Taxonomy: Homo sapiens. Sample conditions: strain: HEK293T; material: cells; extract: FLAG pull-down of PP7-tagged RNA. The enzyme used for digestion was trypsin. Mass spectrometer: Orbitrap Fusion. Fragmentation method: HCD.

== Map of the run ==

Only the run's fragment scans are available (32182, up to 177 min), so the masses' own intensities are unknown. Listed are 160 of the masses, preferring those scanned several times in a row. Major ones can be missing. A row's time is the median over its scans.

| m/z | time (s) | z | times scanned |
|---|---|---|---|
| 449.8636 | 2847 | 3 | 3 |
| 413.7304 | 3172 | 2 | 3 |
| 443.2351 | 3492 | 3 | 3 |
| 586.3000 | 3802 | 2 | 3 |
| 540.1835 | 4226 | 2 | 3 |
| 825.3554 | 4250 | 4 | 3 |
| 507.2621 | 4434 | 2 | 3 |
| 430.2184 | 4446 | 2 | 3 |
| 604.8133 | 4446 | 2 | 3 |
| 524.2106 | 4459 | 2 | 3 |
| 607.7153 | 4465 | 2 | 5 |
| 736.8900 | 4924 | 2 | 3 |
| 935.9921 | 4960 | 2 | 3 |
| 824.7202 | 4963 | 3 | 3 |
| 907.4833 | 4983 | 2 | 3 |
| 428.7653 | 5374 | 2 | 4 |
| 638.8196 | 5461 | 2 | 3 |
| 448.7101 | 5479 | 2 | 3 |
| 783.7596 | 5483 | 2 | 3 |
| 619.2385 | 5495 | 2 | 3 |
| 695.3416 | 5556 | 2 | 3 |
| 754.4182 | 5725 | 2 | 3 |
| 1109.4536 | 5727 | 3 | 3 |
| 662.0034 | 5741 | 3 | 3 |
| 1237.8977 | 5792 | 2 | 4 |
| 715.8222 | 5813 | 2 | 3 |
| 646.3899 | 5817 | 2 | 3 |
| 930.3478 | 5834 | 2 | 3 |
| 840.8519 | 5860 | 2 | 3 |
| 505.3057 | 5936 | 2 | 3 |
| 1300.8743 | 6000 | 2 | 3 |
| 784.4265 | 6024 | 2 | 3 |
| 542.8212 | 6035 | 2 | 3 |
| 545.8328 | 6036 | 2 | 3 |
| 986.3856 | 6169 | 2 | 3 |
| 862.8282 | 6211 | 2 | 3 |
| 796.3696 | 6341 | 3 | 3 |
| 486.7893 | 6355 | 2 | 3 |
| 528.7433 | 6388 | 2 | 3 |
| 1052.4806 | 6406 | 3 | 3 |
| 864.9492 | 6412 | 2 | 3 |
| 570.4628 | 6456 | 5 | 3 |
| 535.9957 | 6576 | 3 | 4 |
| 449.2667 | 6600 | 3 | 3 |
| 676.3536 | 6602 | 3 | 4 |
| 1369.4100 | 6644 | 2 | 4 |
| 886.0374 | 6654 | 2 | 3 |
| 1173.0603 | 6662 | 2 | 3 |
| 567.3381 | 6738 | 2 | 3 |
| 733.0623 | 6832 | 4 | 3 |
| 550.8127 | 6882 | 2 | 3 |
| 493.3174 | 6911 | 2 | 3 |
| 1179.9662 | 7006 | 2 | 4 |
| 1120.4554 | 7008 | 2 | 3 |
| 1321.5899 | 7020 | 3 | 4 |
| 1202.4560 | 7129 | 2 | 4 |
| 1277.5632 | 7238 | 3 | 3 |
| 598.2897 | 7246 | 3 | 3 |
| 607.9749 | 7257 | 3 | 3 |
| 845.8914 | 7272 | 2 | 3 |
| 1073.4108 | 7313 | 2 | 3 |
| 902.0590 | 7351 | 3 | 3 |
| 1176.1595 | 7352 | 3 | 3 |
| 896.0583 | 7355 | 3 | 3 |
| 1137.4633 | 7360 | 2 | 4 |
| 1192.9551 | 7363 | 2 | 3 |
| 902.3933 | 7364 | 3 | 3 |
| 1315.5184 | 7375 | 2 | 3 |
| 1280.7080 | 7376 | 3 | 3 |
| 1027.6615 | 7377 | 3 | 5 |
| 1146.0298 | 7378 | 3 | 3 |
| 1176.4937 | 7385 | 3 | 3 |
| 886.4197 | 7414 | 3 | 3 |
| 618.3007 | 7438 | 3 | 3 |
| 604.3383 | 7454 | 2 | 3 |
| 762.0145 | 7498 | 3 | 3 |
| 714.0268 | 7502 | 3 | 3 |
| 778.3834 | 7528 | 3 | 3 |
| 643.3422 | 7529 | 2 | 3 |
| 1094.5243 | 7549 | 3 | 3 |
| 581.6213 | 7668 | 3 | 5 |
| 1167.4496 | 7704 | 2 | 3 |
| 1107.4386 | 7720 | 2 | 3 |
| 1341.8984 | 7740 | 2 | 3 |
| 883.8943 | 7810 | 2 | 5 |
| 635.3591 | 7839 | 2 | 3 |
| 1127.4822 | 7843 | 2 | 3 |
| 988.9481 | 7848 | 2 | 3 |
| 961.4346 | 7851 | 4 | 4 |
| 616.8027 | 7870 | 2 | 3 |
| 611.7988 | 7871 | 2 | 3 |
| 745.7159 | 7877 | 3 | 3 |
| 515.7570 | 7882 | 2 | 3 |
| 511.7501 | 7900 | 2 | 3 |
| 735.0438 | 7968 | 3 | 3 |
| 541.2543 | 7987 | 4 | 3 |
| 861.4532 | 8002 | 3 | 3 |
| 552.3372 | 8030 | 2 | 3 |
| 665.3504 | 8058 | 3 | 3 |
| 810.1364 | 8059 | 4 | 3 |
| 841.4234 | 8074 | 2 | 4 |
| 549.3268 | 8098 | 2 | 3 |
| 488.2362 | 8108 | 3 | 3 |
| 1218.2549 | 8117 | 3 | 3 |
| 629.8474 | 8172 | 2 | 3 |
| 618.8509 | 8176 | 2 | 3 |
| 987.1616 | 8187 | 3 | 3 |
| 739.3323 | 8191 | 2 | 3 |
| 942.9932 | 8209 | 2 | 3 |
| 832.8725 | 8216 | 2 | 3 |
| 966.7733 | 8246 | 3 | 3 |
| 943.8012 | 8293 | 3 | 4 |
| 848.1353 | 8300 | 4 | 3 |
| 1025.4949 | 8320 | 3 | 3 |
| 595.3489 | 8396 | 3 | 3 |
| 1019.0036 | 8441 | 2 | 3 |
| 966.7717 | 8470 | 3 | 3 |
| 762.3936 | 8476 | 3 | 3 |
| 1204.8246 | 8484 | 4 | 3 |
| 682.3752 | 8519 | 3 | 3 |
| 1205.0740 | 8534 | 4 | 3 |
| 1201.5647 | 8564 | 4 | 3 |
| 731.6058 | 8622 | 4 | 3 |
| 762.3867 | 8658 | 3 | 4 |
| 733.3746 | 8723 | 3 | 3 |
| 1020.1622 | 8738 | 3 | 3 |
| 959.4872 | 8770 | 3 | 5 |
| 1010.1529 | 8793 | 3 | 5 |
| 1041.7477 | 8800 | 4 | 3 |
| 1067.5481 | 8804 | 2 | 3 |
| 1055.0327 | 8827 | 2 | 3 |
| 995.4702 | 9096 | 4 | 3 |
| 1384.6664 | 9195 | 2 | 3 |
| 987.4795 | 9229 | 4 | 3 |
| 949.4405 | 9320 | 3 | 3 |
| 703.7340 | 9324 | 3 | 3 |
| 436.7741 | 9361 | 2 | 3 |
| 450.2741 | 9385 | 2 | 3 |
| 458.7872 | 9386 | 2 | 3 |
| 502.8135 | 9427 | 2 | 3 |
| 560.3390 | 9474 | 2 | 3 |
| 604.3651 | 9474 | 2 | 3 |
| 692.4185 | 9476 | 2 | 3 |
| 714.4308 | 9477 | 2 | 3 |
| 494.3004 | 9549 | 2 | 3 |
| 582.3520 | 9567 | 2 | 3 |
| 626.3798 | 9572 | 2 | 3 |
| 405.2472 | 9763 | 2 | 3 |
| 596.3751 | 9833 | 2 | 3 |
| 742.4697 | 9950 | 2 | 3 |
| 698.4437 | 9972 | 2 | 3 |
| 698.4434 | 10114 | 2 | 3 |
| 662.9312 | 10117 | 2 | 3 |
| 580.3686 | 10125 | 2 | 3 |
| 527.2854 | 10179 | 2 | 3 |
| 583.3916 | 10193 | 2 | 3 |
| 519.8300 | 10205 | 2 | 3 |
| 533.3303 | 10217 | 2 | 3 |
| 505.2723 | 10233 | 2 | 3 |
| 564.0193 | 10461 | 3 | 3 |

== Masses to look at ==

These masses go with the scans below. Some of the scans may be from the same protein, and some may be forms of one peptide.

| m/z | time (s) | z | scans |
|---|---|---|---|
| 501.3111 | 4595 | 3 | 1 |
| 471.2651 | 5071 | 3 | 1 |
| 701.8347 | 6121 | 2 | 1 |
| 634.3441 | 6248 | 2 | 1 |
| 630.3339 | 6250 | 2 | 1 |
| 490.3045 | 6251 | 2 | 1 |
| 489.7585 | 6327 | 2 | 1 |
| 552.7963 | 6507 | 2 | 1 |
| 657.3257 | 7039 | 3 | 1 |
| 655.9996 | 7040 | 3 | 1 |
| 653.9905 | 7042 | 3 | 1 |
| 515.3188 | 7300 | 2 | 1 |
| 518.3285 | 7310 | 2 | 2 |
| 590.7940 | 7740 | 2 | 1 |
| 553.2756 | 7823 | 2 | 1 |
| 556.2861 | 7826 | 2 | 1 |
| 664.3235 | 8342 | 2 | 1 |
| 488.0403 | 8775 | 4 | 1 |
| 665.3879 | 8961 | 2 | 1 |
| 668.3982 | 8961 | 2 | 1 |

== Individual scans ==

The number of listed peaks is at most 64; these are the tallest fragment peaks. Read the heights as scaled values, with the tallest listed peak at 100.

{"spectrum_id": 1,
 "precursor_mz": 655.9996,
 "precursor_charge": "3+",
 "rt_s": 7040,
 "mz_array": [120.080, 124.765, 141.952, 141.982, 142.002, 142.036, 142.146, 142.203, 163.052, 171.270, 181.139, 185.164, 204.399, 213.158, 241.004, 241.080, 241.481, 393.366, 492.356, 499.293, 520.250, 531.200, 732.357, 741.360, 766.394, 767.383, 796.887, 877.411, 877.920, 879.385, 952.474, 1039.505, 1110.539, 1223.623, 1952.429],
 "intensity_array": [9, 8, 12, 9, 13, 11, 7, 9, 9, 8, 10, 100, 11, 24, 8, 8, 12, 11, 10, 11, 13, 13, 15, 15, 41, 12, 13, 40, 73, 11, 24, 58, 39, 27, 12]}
Call: LVGSQEELASWGHEYVR(+6) 90%
Protein: 26S proteasome non-ATPase regulatory subunit 2 (PSMD2, Q13200)
Fragment ions:
181.139 y1
185.164 a2
213.158 b2
520.250 y8(2+)
732.357 y12-18(2+)
741.360 y12(2+)
766.394 y6
796.887 y13-17(2+)
877.411 y15(2+)
877.920 y15(2+) isotope
952.474 y7
1039.505 y8
1110.539 y9
1223.623 y10

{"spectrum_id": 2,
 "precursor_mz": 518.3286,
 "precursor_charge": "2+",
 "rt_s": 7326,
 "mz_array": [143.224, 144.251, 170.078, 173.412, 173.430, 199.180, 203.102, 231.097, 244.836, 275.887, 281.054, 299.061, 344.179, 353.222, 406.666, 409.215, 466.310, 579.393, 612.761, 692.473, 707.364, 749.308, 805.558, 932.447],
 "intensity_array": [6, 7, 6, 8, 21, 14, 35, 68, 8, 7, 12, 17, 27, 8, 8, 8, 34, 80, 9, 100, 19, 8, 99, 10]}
Call: TEIIILATR(+6) 99%
Protein: Small ribosomal subunit protein uS3 (RPS3, P23396)
Fragment ions:
203.102 a2
231.097 b2
344.179 b3
353.222 y3
466.310 y4
579.393 y5
692.473 y6
805.558 y7

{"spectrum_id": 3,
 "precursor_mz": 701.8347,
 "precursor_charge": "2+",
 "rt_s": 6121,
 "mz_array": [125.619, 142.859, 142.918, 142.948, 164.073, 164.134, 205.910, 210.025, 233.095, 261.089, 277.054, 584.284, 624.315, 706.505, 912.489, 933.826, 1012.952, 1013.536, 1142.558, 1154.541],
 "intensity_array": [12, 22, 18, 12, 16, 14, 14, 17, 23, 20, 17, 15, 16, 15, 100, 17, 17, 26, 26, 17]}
Call: MEETPTEYLQR(+6) 65%
Protein: ATP-binding cassette sub-family F member 1 (ABCF1, Q8NE71), if the peptide is right
Fragment ions:
233.095 a2
261.089 b2
912.489 y7
1013.536 y8
1142.558 y9

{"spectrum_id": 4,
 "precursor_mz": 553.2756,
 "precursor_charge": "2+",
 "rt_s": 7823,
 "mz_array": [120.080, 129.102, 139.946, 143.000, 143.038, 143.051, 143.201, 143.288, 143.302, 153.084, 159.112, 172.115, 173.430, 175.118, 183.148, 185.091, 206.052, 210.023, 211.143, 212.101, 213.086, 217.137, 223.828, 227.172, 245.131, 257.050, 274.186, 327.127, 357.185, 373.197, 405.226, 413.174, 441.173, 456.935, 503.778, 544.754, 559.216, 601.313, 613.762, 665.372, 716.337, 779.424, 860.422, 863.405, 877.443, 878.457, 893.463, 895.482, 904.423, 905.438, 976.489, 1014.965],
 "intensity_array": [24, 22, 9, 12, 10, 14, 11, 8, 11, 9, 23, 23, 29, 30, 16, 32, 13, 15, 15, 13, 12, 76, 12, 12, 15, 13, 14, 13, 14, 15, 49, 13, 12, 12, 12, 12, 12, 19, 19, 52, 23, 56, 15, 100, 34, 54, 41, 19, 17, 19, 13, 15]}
Call: DPNNLFMVR 98%
Protein: 26S proteasome non-ATPase regulatory subunit 2 (PSMD2, Q13200)
Fragment ions:
120.080 imm(F)
175.118 y1
185.091 a2
213.086 b2
274.186 y2
327.127 b3
405.226 y3
413.174 a4
441.173 b4
665.372 y5
779.424 y6
893.463 y7

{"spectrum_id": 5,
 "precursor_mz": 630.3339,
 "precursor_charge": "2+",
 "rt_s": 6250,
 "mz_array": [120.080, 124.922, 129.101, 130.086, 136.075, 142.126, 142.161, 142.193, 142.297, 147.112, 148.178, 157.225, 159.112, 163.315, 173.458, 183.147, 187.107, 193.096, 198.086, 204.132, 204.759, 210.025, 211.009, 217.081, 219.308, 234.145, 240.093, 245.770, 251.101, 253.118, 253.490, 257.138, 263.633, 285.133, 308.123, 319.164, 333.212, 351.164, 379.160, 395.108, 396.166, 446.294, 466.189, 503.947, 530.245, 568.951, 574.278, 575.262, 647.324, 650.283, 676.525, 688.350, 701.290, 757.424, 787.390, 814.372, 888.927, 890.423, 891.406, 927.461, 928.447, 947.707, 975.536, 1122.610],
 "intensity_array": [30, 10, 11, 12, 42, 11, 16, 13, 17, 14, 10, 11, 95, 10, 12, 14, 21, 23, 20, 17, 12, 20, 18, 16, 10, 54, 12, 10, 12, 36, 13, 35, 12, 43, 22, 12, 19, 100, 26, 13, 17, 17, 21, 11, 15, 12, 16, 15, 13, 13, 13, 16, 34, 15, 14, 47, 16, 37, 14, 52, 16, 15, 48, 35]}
Call: HFEATDILVSK 99%
Protein: Eukaryotic translation initiation factor 5B (EIF5B, O60841)
Fragment ions:
120.080 imm(F)
129.101 y1-18
130.086 y1-17
147.112 y1
234.145 y2
257.138 a2
285.133 b2
333.212 y3
396.166 b3-18
446.294 y4
701.290 b6
814.372 b7
927.461 b8
975.536 y9
1122.610 y10

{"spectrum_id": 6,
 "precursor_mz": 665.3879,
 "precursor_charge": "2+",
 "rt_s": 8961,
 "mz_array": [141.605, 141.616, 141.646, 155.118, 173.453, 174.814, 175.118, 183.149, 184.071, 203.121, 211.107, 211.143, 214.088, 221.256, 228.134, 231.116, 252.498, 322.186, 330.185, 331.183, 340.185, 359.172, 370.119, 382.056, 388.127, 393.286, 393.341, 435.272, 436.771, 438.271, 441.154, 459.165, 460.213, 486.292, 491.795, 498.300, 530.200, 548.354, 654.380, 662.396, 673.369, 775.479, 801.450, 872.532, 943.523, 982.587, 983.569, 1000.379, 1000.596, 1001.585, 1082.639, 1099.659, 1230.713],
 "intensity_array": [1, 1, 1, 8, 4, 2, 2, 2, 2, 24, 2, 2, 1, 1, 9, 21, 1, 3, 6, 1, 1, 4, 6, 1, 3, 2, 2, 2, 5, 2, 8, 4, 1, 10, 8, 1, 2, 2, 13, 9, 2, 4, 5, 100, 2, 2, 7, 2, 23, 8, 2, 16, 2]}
Call: VMVQPINLIFR 99%
Protein: Small nuclear ribonucleoprotein E (SNRPE, P62304)
Fragment ions:
175.118 y1
183.149 int. PI-28
203.121 a2
211.143 int. PI
228.134 int. VQ
231.116 b2
322.186 y2
330.185 b3
359.172 int. MVQ
435.272 y3
436.771 y7(2+)
438.271 int. VQPI
548.354 y4
662.396 y5
775.479 y6
872.532 y7
983.569 y8-17
1000.596 y8
1082.639 y9-17
1099.659 y9
1230.713 y10

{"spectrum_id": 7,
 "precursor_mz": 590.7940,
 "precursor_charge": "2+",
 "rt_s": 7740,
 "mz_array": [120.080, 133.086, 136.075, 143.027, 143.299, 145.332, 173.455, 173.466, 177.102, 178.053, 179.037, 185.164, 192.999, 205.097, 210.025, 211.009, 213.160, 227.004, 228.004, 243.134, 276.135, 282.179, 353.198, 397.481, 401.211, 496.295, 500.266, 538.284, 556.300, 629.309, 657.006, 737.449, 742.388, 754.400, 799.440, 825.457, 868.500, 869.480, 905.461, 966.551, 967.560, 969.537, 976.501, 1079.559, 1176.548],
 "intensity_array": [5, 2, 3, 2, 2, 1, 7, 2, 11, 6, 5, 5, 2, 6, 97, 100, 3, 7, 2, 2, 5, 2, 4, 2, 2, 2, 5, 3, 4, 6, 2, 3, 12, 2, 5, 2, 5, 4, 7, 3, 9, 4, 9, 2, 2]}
Call: GFAYIEFSDK(+4) 99%
Protein: Polyadenylate-binding protein 2 (PABPN1, Q86U42) (or a close relative)
Fragment ions:
120.080 imm(F)
136.075 imm(Y)
177.102 a2
205.097 b2
276.135 b3
353.198 y3
500.266 y4
629.309 y5
742.388 y6
905.461 y7
976.501 y8

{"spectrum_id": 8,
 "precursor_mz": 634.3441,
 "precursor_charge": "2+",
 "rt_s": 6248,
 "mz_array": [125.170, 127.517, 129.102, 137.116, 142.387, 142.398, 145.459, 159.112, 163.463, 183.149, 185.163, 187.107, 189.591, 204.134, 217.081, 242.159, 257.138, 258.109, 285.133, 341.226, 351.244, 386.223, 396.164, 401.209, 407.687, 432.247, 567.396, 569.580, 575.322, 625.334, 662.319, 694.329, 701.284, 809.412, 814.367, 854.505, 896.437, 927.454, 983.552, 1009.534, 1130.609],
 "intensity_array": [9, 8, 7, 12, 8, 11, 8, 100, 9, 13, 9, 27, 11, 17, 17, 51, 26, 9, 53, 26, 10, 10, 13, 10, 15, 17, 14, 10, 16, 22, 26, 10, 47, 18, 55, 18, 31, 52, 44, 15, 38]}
Against scan 5, this peptide measures about 8.02 Da heavier. The peaks in common include that scan's b2, b6, b7 and b8. Shifted by that mass: scan 5's y2 to 242.159, y3 to 341.226, y9 to 983.552, y10 to 1130.609.
Call: HFEATDILVSK(+8) 99%
Protein: Eukaryotic translation initiation factor 5B (EIF5B, O60841)
Fragment ions:
137.116 y1-18
159.112 int. VS-28
187.107 int. VS
217.081 int. TD
242.159 y2
257.138 a2
285.133 b2
341.226 y3
396.164 b3-18
407.687 b7(2+)
567.396 y5
625.334 prec-18(2+)
701.284 b6
814.367 b7
854.505 y8
927.454 b8
983.552 y9
1130.609 y10

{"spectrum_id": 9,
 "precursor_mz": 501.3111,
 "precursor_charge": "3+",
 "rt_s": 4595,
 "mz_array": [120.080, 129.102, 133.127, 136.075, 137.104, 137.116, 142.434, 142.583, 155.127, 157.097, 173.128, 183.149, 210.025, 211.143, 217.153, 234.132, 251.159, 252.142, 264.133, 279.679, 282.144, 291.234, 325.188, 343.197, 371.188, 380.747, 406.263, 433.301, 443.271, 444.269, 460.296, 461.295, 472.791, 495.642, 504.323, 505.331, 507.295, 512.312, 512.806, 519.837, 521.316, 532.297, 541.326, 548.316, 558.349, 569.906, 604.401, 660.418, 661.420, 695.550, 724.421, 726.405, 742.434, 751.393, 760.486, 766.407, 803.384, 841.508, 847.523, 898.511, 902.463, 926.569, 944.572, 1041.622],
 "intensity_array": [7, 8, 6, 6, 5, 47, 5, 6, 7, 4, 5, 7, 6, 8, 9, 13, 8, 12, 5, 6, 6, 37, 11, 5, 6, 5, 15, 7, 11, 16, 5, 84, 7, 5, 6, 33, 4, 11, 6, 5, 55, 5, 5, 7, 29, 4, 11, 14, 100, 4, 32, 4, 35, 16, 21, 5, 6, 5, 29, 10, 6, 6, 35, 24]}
Call: K(+8)NPLPPSVGVVDK(+8)K(+8) 99%
Protein: SERPINE1 mRNA-binding protein 1 (SERBP1, Q8NC51)
Fragment ions:
129.102 int. VG-28
137.116 y1-18
155.127 y1
157.097 int. VG
183.149 int. PL-28
211.143 int. PL
234.132 b2-17
251.159 b2
252.142 int. DK(+8)
264.133 int. PPS-18
279.679 b5(2+)
282.144 int. PPS
291.234 y2
325.188 int. NPL
343.197 int. SVGV
380.747 y7(2+)
406.263 y3
433.301 a4
444.269 b4-17
461.295 b4
472.791 y9(2+)
495.642 prec-17(3+)
505.331 y4
512.312 y10-18(2+)
512.806 y10-17(2+)
521.316 y10(2+)
541.326 b5-17
558.349 b5
604.401 y5
661.420 y6
724.421 b7-18
742.434 b7
760.486 y7
841.508 b8
847.523 y8
898.511 b9
926.569 y9-18
944.572 y9
1041.622 y10

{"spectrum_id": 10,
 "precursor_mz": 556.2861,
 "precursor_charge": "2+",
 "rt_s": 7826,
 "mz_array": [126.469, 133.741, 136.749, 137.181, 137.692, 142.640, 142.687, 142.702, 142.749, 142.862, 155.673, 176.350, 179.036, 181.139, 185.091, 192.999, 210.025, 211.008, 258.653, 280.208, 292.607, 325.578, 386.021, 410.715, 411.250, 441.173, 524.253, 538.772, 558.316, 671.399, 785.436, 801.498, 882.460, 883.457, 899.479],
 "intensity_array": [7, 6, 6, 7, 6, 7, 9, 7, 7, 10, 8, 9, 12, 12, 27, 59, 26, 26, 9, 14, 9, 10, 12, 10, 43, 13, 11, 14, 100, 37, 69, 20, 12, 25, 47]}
Relative to scan 4, this peptide measures about 6.02 Da heavier. Shared peaks include that scan's b4. Shifted by that mass: scan 4's y1 to 181.139, y2 to 280.208, y3 to 411.250, y5 to 671.399, y6 to 785.436.
Call: DPNNLFMVR(+6) 99%
Protein: 26S proteasome non-ATPase regulatory subunit 2 (PSMD2, Q13200)
Fragment ions:
181.139 y1
185.091 a2
280.208 y2
411.250 y3
441.173 b4
558.316 y4
671.399 y5
785.436 y6
882.460 y7-17
899.479 y7

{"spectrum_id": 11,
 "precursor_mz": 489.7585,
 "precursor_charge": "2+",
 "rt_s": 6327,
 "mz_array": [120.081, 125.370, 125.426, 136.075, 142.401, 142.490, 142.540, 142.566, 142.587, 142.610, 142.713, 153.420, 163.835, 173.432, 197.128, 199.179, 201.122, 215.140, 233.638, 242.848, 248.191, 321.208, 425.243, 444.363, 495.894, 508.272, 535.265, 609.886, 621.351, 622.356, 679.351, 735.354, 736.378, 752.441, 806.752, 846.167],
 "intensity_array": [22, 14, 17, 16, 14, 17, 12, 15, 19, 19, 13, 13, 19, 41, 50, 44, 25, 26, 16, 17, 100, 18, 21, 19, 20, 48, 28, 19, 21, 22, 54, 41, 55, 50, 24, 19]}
Call: ELDIMEPK(+4) 99%
Protein: 26S proteasome non-ATPase regulatory subunit 2 (PSMD2, Q13200)
Fragment ions:
215.140 a2
248.191 y2
425.243 y7(2+)
508.272 y4
621.351 y5
736.378 y6

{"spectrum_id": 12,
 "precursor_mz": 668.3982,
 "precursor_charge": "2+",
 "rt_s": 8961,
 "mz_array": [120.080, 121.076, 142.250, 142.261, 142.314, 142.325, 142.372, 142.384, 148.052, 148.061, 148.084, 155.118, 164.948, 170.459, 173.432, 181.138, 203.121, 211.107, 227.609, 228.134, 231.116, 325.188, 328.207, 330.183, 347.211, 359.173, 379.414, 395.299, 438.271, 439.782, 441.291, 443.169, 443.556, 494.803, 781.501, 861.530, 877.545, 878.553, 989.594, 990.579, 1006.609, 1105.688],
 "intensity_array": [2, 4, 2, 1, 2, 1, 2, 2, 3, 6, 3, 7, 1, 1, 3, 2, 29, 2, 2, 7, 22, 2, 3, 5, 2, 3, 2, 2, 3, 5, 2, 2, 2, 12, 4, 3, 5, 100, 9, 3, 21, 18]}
Against scan 6, the neutral mass is about 6.02 Da heavier. The peaks in common include that scan's b2 and b3. Moved by the same mass: that scan's y1 to 181.138, y2 to 328.207, y3 to 441.291, y6 to 781.501, y7 to 878.553.
Call: VMVQPINLIFR(+6) 99%
Protein: Small nuclear ribonucleoprotein E (SNRPE, P62304)
Fragment ions:
120.080 imm(F)
181.138 y1
203.121 a2
228.134 int. VQ
231.116 b2
325.188 int. VQP
328.207 y2
330.183 b3
359.173 int. MVQ
438.271 int. VQPI
439.782 y7(2+)
441.291 y3
781.501 y6
861.530 y7-17
878.553 y7
989.594 y8-17
990.579 b9-18
1006.609 y8
1105.688 y9

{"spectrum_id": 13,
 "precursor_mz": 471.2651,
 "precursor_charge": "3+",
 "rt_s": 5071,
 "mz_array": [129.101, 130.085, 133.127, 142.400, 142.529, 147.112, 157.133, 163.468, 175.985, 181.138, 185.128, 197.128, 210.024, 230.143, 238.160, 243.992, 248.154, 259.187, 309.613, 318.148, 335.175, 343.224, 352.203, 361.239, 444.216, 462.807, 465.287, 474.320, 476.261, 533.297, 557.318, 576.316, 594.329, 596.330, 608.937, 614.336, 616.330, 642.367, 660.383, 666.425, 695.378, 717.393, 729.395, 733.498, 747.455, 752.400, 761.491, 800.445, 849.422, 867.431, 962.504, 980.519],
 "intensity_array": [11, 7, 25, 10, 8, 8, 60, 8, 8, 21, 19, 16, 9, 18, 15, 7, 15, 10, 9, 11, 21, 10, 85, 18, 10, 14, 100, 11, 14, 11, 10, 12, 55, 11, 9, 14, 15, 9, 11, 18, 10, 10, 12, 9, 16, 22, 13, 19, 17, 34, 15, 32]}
Call: ALDK(+4)LDGTEINGR(+6) 99%
Protein: Serine/arginine-rich splicing factor 6 (SRSF6, Q13247)
Fragment ions:
157.133 a2
181.138 y1
185.128 b2
238.160 y2
248.154 int. DK(+4)
335.175 y3-17
352.203 y3
361.239 int. LDK(+4)
465.287 y4
474.320 int. LDK(+4)L
576.316 y5-18
594.329 y5
614.336 y11(2+)
616.330 b12(2+)
642.367 b6-18
660.383 b6
695.378 y6
752.400 y7
800.445 b8-18
849.422 y8-18
867.431 y8
962.504 y9-18
980.519 y9

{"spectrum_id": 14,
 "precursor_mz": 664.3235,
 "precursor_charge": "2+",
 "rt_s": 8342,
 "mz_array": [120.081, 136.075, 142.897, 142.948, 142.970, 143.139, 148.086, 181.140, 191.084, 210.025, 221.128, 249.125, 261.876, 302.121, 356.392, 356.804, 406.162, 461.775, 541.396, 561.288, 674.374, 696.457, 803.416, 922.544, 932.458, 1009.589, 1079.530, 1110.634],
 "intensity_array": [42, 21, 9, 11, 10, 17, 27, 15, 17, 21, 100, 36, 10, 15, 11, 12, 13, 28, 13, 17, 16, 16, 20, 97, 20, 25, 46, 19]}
Call: TFFEELAVEDK 99%
Protein: ATP-binding cassette sub-family F member 1 (ABCF1, Q8NE71)
Fragment ions:
120.081 imm(F)
221.128 a2
249.125 b2
406.162 int. FEE
561.288 y5
674.374 y6
803.416 y7
932.458 y8
1079.530 y9

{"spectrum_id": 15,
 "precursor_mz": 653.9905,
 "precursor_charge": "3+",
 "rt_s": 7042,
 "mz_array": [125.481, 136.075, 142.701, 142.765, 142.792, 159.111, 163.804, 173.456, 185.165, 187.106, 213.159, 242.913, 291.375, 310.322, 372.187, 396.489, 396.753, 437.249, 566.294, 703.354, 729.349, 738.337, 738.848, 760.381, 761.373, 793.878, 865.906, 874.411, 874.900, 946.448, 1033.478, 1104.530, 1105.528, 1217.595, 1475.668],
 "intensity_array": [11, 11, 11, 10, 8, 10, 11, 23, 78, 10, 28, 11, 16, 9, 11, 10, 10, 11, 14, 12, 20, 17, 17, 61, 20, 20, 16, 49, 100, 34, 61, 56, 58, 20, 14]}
Relative to scan 1, this peptide measures about 6.03 Da lighter. The peaks in common include scan 1's b2. Moved by the same mass: scan 1's y6 to 760.381, y7 to 946.448, y8 to 1033.478, y9 to 1104.530, y10 to 1217.595.
Call: LVGSQEELASWGHEYVR 99%
Protein: 26S proteasome non-ATPase regulatory subunit 2 (PSMD2, Q13200)
Fragment ions:
136.075 imm(Y)
185.165 a2
213.159 b2
372.187 int. VGSQ
437.249 y3
566.294 y4
703.354 y5
729.349 y12-18(2+)
738.337 y12(2+)
760.381 y6
793.878 y13-17(2+)
865.906 y15-17(2+)
874.411 y15(2+)
946.448 y7
1033.478 y8
1104.530 y9
1105.528 y9 isotope
1217.595 y10
1475.668 y12

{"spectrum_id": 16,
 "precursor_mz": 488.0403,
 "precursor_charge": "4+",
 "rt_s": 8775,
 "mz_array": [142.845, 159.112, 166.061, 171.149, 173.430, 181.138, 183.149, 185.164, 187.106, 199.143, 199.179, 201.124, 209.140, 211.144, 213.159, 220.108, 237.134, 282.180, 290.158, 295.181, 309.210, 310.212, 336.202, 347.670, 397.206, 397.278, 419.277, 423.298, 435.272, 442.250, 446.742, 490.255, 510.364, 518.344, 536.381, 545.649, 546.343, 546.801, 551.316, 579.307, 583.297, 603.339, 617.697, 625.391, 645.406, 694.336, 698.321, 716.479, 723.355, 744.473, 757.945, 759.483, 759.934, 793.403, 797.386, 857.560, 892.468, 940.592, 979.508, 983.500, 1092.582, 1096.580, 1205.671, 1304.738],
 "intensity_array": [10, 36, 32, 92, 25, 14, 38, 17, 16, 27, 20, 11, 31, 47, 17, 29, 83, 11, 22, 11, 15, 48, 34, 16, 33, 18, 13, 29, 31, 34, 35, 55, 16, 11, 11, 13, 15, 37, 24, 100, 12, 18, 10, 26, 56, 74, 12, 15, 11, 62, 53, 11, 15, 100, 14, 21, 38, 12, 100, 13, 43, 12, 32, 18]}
Call: VVVHPLVLLSVVDHFNR(+6) 99%
Protein: 26S proteasome non-ATPase regulatory subunit 7 (PSMD7, P51665)
Fragment ions:
159.112 int. SV-28
171.149 a2
181.138 y1
183.149 int. PL-28
185.164 int. LV-28
187.106 int. SV
199.143 b2
201.124 int. LS
209.140 int. VH-28
211.144 int. PL
213.159 int. LV
237.134 int. VH
290.158 y4(2+)
295.181 y2
310.212 int. PLV
336.202 int. VVH
347.670 y5(2+)
397.206 y6(2+)
423.298 int. PLVL
435.272 b4
442.250 y3
446.742 y7(2+)
490.255 y8(2+)
536.381 int. PLVLL
546.801 y9(2+)
551.316 y14(3+)
579.307 y4
603.339 y10(2+)
645.406 b6
694.336 y5
716.479 a7
744.473 b7
757.945 y13(2+)
793.403 y6
857.560 b8
892.468 y7
979.508 y8
1092.582 y9
1205.671 y10
1304.738 y11

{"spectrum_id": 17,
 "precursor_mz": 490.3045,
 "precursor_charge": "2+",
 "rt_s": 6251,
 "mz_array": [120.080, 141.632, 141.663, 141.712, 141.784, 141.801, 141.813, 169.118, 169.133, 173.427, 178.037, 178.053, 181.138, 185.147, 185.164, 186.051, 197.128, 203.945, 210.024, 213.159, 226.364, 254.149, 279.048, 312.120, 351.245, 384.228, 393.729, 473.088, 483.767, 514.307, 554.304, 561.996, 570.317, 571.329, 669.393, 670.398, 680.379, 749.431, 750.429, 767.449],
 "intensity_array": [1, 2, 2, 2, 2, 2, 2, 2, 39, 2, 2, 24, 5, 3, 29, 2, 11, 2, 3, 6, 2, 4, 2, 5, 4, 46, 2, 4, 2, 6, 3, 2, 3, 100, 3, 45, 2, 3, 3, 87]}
Call: LVPVGYGIR(+6) 99%
Protein: Elongation factor 1-delta (EEF1D, P29692)
Fragment ions:
169.133 int. VP-28
181.138 y1
185.164 a2
197.128 int. VP
213.159 b2
254.149 int. PVG
351.245 y3
384.228 y7(2+)
514.307 y4
554.304 y5-17
571.329 y5
670.398 y6
750.429 y7-17
767.449 y7

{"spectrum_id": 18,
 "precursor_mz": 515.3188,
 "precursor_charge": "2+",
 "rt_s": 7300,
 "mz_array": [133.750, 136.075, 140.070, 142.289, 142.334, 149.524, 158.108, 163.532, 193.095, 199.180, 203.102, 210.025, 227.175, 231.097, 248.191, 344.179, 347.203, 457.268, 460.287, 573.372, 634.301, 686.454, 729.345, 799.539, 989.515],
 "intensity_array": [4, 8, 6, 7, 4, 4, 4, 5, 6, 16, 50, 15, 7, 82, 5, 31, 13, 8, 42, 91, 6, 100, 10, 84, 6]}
Against scan 2, the neutral mass is about 6.02 Da lighter. Recurring here: scan 2's b2 and b3. Shifted by that mass: that scan's y3 to 347.203, y4 to 460.287, y5 to 573.372, y6 to 686.454, y7 to 799.539.
Call: TEIIILATR 99%
Protein: Small ribosomal subunit protein uS3 (RPS3, P23396)
Fragment ions:
199.180 int. II-28
203.102 a2
227.175 int. II
231.097 b2
344.179 b3
347.203 y3
457.268 b4
460.287 y4
573.372 y5
686.454 y6
799.539 y7

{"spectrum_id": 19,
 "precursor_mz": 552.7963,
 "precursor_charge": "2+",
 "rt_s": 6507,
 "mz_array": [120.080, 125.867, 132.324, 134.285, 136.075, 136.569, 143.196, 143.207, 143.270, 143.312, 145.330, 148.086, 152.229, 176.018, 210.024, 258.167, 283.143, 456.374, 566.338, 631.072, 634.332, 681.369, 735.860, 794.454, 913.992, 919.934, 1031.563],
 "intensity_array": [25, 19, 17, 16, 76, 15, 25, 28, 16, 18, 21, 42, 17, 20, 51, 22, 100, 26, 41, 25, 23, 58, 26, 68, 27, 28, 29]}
Call: YFIDSTNLK(+4) 70%
Protein: Zinc finger protein 593 (ZNF593, O00488), if the peptide is right
Fragment ions:
120.080 imm(F)
136.075 imm(Y)
283.143 a2
566.338 y5
681.369 y6
794.454 y7

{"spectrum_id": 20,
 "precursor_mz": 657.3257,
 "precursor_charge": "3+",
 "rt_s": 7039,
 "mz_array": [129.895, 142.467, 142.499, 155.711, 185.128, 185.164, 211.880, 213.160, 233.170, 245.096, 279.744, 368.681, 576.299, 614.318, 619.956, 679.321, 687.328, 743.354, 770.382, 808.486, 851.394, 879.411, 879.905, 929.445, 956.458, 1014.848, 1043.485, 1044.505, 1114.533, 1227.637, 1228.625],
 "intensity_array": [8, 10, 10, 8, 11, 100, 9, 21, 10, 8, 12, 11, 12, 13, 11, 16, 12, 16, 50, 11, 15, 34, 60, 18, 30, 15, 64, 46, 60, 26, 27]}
Against scan 15, this peptide measures about 10.01 Da heavier. Shared peaks include that scan's b2. Moved by the same mass: scan 15's y4 to 576.299, y6 to 770.382, y7 to 956.458, y8 to 1043.485, y9 to 1114.533.
Call: LVGSQEELASWGHEYVR(+10) 99%
Protein: 26S proteasome non-ATPase regulatory subunit 2 (PSMD2, Q13200)
Fragment ions:
185.128 y1
185.164 a2
213.160 b2
576.299 y4
614.318 b6
743.354 b7
770.382 y6
879.411 y15(2+)
956.458 y7
1043.485 y8
1114.533 y9
1227.637 y10

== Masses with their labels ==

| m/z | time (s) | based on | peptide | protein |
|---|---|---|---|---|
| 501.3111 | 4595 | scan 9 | K(+8)NPLPPSVGVVDK(+8)K(+8) | SERBP1 |
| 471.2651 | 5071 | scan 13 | ALDK(+4)LDGTEINGR(+6) | SRSF6 |
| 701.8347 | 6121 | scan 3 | MEETPTEYLQR(+6) (uncertain) | ABCF1, if the peptide is right |
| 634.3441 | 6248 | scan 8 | HFEATDILVSK(+8) | EIF5B |
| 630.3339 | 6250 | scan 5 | HFEATDILVSK | EIF5B |
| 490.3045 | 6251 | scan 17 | LVPVGYGIR(+6) | EEF1D |
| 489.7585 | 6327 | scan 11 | ELDIMEPK(+4) | PSMD2 |
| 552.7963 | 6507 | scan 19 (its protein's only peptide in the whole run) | YFIDSTNLK(+4) (uncertain) | ZNF593, if the peptide is right (rests on one peptide) |
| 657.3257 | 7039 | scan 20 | LVGSQEELASWGHEYVR(+10) | PSMD2 |
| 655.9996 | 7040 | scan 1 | LVGSQEELASWGHEYVR(+6) | PSMD2 |
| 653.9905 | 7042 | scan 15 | LVGSQEELASWGHEYVR | PSMD2 |
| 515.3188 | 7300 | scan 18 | TEIIILATR | RPS3 |
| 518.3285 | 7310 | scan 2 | TEIIILATR(+6) | RPS3 |
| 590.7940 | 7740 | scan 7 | GFAYIEFSDK(+4) | PABPN1 (or a close relative) |
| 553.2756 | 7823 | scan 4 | DPNNLFMVR | PSMD2 |
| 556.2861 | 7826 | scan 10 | DPNNLFMVR(+6) | PSMD2 |
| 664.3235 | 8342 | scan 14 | TFFEELAVEDK | ABCF1 |
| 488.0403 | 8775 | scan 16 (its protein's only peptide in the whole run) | VVVHPLVLLSVVDHFNR(+6) | PSMD7 (rests on one peptide) |
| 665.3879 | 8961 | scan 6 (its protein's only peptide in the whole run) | VMVQPINLIFR | SNRPE (rests on one peptide) |
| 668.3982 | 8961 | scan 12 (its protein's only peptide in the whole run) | VMVQPINLIFR(+6) | SNRPE (rests on one peptide) |

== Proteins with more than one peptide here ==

- Scans 1, 4, 10, 11, 15 and 20: 3 peptides of 26S proteasome non-ATPase regulatory subunit 2 (PSMD2, Q13200). These scans cover residues 144-160, 336-343 and 755-763 of its 908 residues.